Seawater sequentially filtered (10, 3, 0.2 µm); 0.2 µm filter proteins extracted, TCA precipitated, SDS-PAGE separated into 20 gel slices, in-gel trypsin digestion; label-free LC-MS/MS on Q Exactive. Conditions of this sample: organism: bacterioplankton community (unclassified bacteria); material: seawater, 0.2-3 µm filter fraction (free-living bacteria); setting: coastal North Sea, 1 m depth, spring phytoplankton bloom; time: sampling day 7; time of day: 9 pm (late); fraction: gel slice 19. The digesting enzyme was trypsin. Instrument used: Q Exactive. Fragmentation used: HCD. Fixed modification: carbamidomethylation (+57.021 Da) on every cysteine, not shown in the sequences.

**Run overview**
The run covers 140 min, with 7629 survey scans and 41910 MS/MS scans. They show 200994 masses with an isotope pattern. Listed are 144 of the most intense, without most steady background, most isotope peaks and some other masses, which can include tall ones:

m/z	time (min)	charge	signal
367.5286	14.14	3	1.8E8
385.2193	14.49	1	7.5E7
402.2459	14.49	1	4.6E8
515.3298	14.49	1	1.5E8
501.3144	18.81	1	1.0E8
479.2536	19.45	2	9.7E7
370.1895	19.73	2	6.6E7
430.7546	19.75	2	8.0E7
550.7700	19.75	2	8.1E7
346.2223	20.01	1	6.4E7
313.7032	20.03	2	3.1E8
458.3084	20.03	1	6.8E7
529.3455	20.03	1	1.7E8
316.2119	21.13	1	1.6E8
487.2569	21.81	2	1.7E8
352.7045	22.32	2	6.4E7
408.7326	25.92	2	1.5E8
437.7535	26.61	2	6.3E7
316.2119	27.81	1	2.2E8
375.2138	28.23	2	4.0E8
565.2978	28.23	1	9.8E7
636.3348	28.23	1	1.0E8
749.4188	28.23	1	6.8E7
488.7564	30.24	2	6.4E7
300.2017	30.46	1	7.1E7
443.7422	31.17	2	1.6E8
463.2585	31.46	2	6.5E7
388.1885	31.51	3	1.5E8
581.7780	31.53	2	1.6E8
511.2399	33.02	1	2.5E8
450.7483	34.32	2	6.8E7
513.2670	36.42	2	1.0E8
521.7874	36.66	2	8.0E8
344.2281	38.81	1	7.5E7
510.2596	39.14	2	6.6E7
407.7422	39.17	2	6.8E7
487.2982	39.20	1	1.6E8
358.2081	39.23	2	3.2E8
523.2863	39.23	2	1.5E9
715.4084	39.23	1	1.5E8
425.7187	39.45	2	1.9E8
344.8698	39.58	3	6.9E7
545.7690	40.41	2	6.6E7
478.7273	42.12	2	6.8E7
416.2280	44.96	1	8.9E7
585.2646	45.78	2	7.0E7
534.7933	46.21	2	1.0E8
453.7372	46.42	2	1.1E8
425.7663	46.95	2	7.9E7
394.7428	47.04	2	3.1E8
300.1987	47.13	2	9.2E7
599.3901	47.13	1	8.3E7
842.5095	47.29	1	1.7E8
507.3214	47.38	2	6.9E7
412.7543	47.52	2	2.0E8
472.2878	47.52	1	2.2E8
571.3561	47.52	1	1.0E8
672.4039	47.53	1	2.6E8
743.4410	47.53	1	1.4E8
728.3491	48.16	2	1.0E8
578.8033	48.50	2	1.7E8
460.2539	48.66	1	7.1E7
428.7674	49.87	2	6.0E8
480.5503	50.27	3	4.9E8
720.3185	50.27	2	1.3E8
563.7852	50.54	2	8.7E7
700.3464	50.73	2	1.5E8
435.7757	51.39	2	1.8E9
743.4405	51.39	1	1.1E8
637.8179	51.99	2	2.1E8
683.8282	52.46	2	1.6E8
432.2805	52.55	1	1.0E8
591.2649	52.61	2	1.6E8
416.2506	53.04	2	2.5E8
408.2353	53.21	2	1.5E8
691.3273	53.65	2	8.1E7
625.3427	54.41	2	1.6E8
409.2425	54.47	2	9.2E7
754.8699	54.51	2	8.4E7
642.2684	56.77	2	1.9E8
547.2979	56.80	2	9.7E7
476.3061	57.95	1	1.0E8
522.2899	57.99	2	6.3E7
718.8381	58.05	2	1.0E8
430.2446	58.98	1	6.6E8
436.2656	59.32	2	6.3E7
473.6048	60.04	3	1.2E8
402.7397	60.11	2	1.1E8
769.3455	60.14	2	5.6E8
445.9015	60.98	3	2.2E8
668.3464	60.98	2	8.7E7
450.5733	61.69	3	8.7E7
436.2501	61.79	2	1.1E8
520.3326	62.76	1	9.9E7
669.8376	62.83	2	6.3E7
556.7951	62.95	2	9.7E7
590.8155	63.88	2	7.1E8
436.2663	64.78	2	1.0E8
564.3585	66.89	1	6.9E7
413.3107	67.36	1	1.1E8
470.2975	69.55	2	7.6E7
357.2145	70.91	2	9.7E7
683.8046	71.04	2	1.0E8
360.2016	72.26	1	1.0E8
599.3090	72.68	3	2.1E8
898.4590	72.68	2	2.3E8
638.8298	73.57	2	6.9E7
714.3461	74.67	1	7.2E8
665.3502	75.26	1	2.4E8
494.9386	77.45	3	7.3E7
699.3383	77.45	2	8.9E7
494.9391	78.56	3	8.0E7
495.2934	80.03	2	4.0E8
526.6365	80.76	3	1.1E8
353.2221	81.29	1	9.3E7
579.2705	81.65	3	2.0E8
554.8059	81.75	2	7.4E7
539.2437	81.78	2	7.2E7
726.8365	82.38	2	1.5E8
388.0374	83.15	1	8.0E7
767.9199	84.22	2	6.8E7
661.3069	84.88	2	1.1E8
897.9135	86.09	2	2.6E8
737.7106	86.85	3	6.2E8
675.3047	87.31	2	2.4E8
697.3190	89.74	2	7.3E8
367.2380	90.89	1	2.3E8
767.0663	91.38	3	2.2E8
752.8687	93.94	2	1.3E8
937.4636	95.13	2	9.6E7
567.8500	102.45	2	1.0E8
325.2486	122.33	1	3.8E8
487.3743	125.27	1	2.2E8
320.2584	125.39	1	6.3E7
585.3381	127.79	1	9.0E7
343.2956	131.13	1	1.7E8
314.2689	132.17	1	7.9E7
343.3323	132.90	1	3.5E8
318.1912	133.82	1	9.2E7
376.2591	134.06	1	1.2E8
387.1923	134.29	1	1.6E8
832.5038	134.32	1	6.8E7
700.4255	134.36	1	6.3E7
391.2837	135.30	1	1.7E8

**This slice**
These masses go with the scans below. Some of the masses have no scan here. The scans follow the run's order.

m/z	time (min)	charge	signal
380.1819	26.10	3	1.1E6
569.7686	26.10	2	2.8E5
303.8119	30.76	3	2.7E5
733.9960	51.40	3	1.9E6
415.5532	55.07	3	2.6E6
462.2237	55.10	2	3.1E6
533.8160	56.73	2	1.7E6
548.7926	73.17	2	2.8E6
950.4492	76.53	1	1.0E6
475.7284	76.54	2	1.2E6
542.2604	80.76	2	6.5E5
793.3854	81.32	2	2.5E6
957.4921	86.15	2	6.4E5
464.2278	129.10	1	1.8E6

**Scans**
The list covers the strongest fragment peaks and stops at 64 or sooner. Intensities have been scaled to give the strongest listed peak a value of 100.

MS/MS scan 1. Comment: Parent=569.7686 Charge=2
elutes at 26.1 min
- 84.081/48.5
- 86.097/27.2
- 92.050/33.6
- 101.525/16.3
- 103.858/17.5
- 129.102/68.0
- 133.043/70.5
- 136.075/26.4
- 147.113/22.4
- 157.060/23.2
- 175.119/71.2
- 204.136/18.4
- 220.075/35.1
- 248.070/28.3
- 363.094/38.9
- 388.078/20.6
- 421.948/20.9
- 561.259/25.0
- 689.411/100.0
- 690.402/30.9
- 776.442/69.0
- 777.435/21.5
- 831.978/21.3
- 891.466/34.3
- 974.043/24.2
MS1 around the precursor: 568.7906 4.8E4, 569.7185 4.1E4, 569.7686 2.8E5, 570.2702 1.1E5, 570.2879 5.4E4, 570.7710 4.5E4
Best match: CSDSPAFAKR
How sure: 0.90
Alternatives: none close
Marked peaks: 689.41 y(6) | 175.12 y(1) | 133.04 a(1) | 776.44 y(7) | 84.08 Imm-K-NH3 | 363.09 b(3) | 220.08 a(2) | 891.47 y(8) | 248.07 b(2) | 561.26 precursor-NH3++

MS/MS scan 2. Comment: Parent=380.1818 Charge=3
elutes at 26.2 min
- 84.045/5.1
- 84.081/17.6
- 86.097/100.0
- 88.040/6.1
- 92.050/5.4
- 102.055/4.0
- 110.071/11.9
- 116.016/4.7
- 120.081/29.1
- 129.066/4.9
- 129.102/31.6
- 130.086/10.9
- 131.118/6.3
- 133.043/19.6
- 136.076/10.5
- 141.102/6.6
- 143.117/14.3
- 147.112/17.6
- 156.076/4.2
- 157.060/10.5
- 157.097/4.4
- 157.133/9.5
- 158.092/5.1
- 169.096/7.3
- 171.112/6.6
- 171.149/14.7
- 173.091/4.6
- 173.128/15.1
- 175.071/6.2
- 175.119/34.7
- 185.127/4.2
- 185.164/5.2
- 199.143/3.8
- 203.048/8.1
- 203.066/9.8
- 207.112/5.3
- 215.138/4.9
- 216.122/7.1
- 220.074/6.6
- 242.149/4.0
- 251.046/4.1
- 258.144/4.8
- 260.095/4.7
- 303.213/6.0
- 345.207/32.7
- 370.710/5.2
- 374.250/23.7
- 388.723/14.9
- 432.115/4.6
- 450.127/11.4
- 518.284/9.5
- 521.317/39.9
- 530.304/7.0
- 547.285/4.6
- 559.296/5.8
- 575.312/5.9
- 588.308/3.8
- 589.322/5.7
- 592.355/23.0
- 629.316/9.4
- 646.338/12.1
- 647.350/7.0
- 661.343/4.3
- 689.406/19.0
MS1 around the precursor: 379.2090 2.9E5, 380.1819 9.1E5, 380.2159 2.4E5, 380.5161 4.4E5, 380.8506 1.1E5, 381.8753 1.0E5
Best match: CSDSPAFAKR
How sure: 0.99
Alternatives: none close
Marked peaks: 521.32 y(4) | 175.12 y(1) | 345.21 y(6)++ | 120.08 Imm-F | 374.25 y(3) | 592.36 y(5) | 133.04 a(1) | 689.41 y(6) | 84.08 Imm-K-NH3 | 388.72 y(7)++ | 450.13 b(4) | 220.07 a(2) | 88.04 Imm-D | 303.21 y(2) | 158.09 y(1)-NH3 | 432.12 b(4)-H2O

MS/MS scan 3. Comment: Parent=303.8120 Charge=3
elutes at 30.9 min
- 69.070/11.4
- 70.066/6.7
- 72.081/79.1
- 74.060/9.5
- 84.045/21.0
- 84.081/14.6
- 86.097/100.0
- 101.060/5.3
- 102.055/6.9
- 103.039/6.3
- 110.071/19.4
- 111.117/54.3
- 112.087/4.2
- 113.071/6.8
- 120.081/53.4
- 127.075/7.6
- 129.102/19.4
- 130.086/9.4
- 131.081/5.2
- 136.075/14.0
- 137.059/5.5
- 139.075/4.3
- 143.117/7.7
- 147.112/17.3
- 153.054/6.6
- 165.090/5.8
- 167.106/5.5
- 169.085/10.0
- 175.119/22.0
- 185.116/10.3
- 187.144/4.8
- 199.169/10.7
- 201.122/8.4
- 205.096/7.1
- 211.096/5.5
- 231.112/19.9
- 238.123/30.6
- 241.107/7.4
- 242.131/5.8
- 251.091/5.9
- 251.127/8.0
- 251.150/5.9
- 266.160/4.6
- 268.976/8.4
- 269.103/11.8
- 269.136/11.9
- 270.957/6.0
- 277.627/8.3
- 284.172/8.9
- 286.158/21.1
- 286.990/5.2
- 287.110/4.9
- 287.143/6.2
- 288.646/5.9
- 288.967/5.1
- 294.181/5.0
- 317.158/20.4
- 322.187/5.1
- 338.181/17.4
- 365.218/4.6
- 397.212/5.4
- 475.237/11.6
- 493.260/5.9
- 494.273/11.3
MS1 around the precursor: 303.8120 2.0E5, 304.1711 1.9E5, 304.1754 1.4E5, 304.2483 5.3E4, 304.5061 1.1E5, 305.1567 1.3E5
Best match: EFGTHYR
How sure: 0.98
Alternatives: none close
Marked peaks: 120.08 Imm-F | 238.12 y(3)++ | 175.12 y(1) | 84.05 Imm-E-H2O | 317.16 y(5)++ | 110.07 Imm-H | 338.18 y(2) | 136.08 Imm-Y | 475.24 y(3) | 74.06 Imm-T | 102.06 a(1) | 288.65 y(4)++ | 112.09 Imm-R-NH3

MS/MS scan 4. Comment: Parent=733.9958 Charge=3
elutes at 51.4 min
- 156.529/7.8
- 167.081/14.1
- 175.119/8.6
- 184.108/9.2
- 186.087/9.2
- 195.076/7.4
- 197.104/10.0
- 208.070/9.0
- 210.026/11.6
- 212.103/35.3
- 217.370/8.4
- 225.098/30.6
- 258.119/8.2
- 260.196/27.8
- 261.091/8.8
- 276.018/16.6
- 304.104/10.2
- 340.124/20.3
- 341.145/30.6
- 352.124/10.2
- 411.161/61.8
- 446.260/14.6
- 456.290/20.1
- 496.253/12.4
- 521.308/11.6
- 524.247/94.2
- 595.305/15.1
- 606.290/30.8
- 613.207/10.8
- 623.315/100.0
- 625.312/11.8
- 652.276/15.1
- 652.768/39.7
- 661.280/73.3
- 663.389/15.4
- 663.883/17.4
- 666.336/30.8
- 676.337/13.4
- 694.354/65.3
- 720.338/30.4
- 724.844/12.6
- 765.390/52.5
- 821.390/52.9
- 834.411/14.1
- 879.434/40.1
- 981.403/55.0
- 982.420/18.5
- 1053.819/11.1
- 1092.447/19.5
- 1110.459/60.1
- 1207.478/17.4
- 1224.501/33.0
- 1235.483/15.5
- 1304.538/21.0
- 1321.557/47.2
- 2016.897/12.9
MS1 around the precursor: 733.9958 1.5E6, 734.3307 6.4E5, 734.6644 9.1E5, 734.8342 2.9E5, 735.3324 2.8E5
Best match: AHDSLVAANPNECTNCGELK
How sure: 0.99
Alternatives: none close
Marked peaks: 623.32 b(6) | 524.25 b(5) | 661.28 y(11)++ | 694.35 b(7) | 411.16 b(4) | 1110.46 y(9) | 981.40 y(8) | 821.39 y(7) | 765.39 b(8) | 1321.56 y(11) | 879.43 b(9) | 652.77 y(11)-NH3++ | 212.10 int(NP) | 1224.50 y(10) | 606.29 y(5) | 341.15 int(PNE) | 720.34 y(6) | 260.20 y(2) | 1304.54 y(11)-NH3 | 340.12 int(HDS) | 1092.45 y(9)-H2O | 1207.48 y(10)-NH3 | 652.28 y(11)-H2O++ | 446.26 y(4) | 676.34 b(7)-H2O | 496.25 a(5) | 184.11 int(NP-CO) | 186.09 int(AN)

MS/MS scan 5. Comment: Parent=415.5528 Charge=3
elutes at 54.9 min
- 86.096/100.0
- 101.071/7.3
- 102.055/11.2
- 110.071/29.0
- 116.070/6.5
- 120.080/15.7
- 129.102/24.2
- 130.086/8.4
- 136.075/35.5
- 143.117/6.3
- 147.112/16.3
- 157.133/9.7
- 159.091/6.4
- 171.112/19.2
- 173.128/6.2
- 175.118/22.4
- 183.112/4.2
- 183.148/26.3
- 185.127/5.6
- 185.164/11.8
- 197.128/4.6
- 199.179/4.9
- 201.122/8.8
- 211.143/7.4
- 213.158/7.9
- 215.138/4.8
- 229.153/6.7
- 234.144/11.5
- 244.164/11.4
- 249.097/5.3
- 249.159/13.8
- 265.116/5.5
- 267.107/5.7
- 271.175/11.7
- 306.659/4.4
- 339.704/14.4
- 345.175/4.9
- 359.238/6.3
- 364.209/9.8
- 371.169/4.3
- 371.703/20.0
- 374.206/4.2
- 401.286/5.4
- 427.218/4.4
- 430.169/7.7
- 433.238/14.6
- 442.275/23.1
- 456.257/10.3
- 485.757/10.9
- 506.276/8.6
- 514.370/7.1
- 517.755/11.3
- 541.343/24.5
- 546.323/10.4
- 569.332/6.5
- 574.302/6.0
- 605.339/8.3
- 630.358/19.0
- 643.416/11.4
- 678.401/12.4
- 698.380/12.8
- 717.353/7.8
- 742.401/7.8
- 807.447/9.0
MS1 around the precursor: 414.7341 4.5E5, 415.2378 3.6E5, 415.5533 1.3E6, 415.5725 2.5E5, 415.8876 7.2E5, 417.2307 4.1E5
Best match: PLYEHVM[+15.9949]IAR
How sure: 0.99
Alternatives: none close
Marked peaks: 86.10 Imm-L/I | 136.08 Imm-Y | 110.07 Imm-H | 183.15 a(2) | 541.34 y(5)-CH4SO | 442.28 y(4)-CH4SO | 175.12 y(1) | 371.70 y(6)++ | 339.70 y(6)-CH4SO++ | 678.40 y(6)-CH4SO | 517.76 y(8)++ | 102.06 Imm-E | 485.76 y(8)-CH4SO++ | 807.45 y(7)-CH4SO | 506.28 y(4) | 605.34 y(5) | 742.40 y(6) | 430.17 int(YEH) | 211.14 b(2) | 359.24 y(3) | 574.30 y(9)++ | 427.22 y(7)-H2O++ | 374.21 b(3)

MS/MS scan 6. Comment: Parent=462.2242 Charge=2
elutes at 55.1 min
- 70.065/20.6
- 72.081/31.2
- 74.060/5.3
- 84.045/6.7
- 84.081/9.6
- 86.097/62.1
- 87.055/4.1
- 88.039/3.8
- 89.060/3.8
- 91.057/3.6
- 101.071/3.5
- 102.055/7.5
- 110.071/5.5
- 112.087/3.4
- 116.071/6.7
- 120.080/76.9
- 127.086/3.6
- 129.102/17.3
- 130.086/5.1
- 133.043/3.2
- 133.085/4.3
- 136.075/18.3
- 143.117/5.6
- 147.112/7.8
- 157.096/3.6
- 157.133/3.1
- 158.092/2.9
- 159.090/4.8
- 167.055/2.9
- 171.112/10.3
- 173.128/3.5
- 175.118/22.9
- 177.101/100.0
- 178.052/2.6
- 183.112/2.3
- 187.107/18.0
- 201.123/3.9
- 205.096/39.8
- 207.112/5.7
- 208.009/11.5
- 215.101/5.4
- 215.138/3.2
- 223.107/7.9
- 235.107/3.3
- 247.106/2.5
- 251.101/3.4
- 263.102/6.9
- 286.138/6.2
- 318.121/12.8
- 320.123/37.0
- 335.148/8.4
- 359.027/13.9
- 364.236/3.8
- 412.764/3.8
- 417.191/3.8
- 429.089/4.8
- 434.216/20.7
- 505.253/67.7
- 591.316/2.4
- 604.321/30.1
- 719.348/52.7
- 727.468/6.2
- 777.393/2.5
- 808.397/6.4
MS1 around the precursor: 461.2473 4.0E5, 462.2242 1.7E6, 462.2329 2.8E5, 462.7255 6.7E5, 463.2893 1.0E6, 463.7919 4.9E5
Best match: GFDVAVCR
How sure: 0.99
Alternatives: none close
Marked peaks: 177.10 a(2) | 120.08 Imm-F | 505.25 y(4) | 719.35 y(6) | 205.10 b(2) | 320.12 b(3) | 72.08 Imm-V | 604.32 y(5) | 175.12 y(1) | 434.22 y(3) | 187.11 int(DV-CO) | 318.12 y(2)-NH3 | 171.11 int(VA) | 335.15 y(2) | 263.10 int(FD) | 286.14 int(DVA) | 143.12 int(VA-CO) | 215.10 int(DV) | 88.04 Imm-D | 417.19 y(3)-NH3 | 112.09 Imm-R-NH3 | 235.11 int(FD-CO) | 133.04 Imm-C(cam) | 158.09 y(1)-NH3

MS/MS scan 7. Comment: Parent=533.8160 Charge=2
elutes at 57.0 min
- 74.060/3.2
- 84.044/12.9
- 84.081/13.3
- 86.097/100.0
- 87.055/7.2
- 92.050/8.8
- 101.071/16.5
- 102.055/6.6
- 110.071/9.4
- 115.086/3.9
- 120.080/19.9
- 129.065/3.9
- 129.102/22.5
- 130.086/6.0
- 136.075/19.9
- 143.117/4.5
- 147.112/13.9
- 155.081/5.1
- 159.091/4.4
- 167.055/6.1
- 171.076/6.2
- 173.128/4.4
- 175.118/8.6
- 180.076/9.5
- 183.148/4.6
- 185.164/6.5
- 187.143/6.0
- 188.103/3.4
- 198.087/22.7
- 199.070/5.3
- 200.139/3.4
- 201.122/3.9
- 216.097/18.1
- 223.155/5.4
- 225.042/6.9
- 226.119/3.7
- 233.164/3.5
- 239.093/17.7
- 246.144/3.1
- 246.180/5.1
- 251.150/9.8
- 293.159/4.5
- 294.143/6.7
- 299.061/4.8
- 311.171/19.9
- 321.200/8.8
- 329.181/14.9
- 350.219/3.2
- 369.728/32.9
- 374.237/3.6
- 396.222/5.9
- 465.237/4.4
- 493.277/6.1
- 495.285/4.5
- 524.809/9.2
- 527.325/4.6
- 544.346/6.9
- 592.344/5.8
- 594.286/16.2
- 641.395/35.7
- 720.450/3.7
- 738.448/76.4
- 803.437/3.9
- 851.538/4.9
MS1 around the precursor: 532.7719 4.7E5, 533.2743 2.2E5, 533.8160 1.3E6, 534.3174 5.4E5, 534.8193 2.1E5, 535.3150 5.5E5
Best match: QSLPPGLQVK
How sure: 0.99
Alternatives: none close
Marked peaks: 86.10 Imm-L/I | 738.45 y(7) | 641.40 y(6) | 369.73 y(7)++ | 198.09 b(2)-H2O | 129.10 y(1)-H2O | 311.17 b(3)-H2O | 216.10 b(2) | 101.07 a(1) | 329.18 b(3) | 147.11 y(1) | 84.08 Imm-K-NH3 | 84.04 Imm-Q-NH3 | 524.81 precursor-H2O++ | 321.20 y(6)++ | 544.35 y(5) | 493.28 int(PPGLQ) | 130.09 y(1)-NH3 | 396.22 int(PGLQ) | 592.34 int(PPGLQV) | 199.07 b(2)-NH3 | 246.18 y(2) | 155.08 int(PG) | 851.54 y(8) | 173.13 int(SL-CO) | 803.44 b(8)-H2O | 201.12 int(SL) | 374.24 y(3) | 188.10 a(2)

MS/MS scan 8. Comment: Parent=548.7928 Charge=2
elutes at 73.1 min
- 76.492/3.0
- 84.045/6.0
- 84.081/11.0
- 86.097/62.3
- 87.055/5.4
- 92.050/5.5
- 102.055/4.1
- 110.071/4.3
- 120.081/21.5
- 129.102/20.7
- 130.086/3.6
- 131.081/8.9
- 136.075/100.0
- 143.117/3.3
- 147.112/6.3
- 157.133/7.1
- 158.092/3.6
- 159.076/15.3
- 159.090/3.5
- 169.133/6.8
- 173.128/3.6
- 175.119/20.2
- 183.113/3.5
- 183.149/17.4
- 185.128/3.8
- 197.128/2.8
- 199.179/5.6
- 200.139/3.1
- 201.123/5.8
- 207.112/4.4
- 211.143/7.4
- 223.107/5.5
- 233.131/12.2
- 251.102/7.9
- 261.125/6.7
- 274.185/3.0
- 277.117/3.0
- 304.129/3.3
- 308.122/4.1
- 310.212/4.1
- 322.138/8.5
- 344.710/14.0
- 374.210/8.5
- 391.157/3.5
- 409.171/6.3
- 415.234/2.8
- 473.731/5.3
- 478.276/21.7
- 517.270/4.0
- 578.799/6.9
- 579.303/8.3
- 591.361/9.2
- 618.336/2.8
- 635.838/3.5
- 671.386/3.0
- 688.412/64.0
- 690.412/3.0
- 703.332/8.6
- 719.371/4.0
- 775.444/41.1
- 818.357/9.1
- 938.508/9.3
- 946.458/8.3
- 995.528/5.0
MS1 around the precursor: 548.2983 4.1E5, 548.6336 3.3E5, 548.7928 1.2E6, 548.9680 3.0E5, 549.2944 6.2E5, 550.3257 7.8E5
Best match: TGYSPIGFVR
How sure: 0.99
Alternatives: none close
Marked peaks: 136.08 Imm-Y | 688.41 y(6) | 86.10 Imm-L/I | 775.44 y(7) | 478.28 y(4) | 120.08 Imm-F | 175.12 y(1) | 183.15 int(PI-CO) | 159.08 b(2) | 344.71 y(6)++ | 938.51 y(8) | 591.36 y(5) | 131.08 a(2) | 322.14 b(3) | 251.10 int(YS) | 211.14 int(PI) | 409.17 b(4) | 223.11 int(YS-CO) | 995.53 y(9) | 308.12 int(GYS) | 158.09 y(1)-NH3 | 391.16 b(4)-H2O | 304.13 b(3)-H2O | 274.19 y(2) | 671.39 y(6)-NH3 | 415.23 int(PIGF)

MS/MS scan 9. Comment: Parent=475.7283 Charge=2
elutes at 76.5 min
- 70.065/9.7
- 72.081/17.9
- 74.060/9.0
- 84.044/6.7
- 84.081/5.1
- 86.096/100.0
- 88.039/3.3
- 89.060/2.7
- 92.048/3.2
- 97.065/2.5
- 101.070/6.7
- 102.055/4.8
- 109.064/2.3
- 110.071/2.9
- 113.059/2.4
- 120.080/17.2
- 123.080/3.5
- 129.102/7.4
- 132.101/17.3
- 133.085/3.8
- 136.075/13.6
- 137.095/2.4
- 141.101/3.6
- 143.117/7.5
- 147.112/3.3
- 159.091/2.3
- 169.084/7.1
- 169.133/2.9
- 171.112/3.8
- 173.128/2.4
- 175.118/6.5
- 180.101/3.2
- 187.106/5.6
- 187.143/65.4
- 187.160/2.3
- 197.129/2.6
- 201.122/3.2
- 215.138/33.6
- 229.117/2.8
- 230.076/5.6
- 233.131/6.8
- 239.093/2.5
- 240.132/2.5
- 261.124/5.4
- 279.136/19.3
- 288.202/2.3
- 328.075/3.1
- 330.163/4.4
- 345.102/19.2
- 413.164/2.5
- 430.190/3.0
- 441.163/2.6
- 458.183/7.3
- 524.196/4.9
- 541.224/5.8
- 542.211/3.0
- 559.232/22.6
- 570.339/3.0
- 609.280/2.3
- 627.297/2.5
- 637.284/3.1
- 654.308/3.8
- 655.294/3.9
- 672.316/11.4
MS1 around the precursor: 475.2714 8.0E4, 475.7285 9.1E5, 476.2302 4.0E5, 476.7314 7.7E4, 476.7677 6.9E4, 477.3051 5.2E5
Best match: TLDNDIM[+15.9949]L
How sure: 0.99
Alternatives: none close
Marked peaks: 86.10 Imm-L/I | 187.14 a(2) | 215.14 b(2) | 559.23 b(5) | 279.14 y(2) | 345.10 int(DND) | 132.10 y(1) | 672.32 b(6) | 74.06 a(1) | 458.18 int(LDND) | 541.22 b(5)-H2O | 230.08 int(DN) | 261.12 y(2)-H2O | 330.16 b(3) | 655.29 b(6)-NH3 | 654.31 b(6)-H2O | 88.04 Imm-D | 201.12 int(LD-CO) | 542.21 b(5)-NH3 | 229.12 int(LD) | 197.13 b(2)-H2O

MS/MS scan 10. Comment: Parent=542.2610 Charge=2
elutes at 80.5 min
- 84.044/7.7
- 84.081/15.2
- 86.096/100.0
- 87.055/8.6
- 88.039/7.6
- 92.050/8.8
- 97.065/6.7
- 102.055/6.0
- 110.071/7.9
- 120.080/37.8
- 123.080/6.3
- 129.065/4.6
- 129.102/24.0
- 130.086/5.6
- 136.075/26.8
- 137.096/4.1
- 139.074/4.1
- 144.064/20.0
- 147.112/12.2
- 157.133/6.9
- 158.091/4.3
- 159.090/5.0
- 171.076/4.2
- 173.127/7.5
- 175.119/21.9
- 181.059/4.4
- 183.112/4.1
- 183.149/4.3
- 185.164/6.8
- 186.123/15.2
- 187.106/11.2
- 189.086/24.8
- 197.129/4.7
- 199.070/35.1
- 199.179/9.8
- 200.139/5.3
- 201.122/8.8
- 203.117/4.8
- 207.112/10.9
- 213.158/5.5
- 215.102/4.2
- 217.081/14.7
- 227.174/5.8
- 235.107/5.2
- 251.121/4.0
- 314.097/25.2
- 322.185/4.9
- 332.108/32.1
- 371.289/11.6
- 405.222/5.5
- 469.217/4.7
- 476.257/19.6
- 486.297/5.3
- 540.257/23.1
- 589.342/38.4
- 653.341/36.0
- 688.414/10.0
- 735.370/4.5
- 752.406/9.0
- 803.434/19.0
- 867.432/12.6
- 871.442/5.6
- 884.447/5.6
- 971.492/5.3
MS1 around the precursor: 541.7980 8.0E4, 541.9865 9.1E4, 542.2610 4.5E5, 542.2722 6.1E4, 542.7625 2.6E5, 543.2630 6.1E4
Best match: DTDVLAM[+15.9949]FR
How sure: 0.98
Alternatives: none close
Marked peaks: 86.10 Imm-L/I | 589.34 y(5)-CH4SO | 120.08 Imm-F | 653.34 y(5) | 199.07 b(2)-H2O | 332.11 b(3) | 314.10 b(3)-H2O | 189.09 a(2) | 540.26 y(4) | 175.12 y(1) | 476.26 y(4)-CH4SO | 803.43 y(7)-CH4SO | 217.08 b(2) | 867.43 y(7) | 187.11 int(DV-CO) | 688.41 y(6)-CH4SO | 752.41 y(6) | 88.04 a(1) | 185.16 int(VL-CO) | 213.16 int(VL) | 405.22 y(3)-CH4SO | 322.19 y(2) | 469.22 y(3) | 158.09 y(1)-NH3 | 215.10 int(DV)

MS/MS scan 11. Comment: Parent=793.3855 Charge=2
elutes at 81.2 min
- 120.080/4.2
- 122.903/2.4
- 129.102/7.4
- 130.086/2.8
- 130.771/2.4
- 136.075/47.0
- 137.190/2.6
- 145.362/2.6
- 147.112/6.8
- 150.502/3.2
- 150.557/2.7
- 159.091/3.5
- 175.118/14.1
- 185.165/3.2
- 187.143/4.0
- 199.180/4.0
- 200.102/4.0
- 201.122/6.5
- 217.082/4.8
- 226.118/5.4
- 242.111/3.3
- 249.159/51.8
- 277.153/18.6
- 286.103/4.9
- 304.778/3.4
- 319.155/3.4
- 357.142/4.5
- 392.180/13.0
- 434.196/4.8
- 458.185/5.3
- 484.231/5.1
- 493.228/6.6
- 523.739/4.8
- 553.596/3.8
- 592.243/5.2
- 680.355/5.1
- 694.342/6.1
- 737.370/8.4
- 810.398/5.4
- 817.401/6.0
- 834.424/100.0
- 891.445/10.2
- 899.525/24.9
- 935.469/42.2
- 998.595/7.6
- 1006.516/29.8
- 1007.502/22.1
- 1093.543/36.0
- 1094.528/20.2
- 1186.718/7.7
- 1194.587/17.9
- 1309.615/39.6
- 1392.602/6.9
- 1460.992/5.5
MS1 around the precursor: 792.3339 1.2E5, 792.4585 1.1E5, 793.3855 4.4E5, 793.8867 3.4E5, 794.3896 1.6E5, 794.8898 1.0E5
Best match: YLDTSATPGGWVYR
How sure: 0.99
Alternatives: none close
Marked peaks: 834.42 y(7) | 249.16 a(2) | 136.08 Imm-Y | 935.47 y(8) | 1309.62 y(12) | 1093.54 y(10) | 1006.52 y(9) | 277.15 b(2) | 1194.59 y(11) | 175.12 y(1) | 392.18 b(3) | 737.37 y(6) | 493.23 b(4) | 817.40 y(7)-NH3 | 680.36 y(5) | 217.08 int(DT) | 159.09 Imm-W

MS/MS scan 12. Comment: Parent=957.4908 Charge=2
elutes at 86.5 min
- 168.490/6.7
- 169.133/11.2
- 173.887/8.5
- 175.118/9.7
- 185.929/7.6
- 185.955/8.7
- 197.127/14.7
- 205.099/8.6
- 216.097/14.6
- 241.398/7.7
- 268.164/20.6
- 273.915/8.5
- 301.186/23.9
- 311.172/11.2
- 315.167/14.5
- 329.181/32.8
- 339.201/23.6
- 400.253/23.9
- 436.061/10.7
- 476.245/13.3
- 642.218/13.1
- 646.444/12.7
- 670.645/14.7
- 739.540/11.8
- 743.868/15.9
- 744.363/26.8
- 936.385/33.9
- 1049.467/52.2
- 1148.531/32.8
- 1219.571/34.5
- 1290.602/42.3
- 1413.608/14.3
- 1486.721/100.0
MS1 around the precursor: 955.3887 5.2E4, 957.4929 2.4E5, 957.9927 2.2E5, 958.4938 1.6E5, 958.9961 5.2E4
Best match: unknown

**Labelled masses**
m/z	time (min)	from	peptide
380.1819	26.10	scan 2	CSDSPAFAKR
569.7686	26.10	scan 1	CSDSPAFAKR
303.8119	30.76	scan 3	EFGTHYR
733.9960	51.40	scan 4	AHDSLVAANPNECTNCGELK
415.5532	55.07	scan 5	PLYEHVM[+15.9949]IAR
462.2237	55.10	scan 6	GFDVAVCR
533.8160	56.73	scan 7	QSLPPGLQVK
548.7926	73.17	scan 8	TGYSPIGFVR
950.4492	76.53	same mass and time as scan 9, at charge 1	TLDNDIM[+15.9949]L
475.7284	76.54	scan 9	TLDNDIM[+15.9949]L
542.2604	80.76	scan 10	DTDVLAM[+15.9949]FR
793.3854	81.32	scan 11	YLDTSATPGGWVYR
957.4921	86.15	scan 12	unknown
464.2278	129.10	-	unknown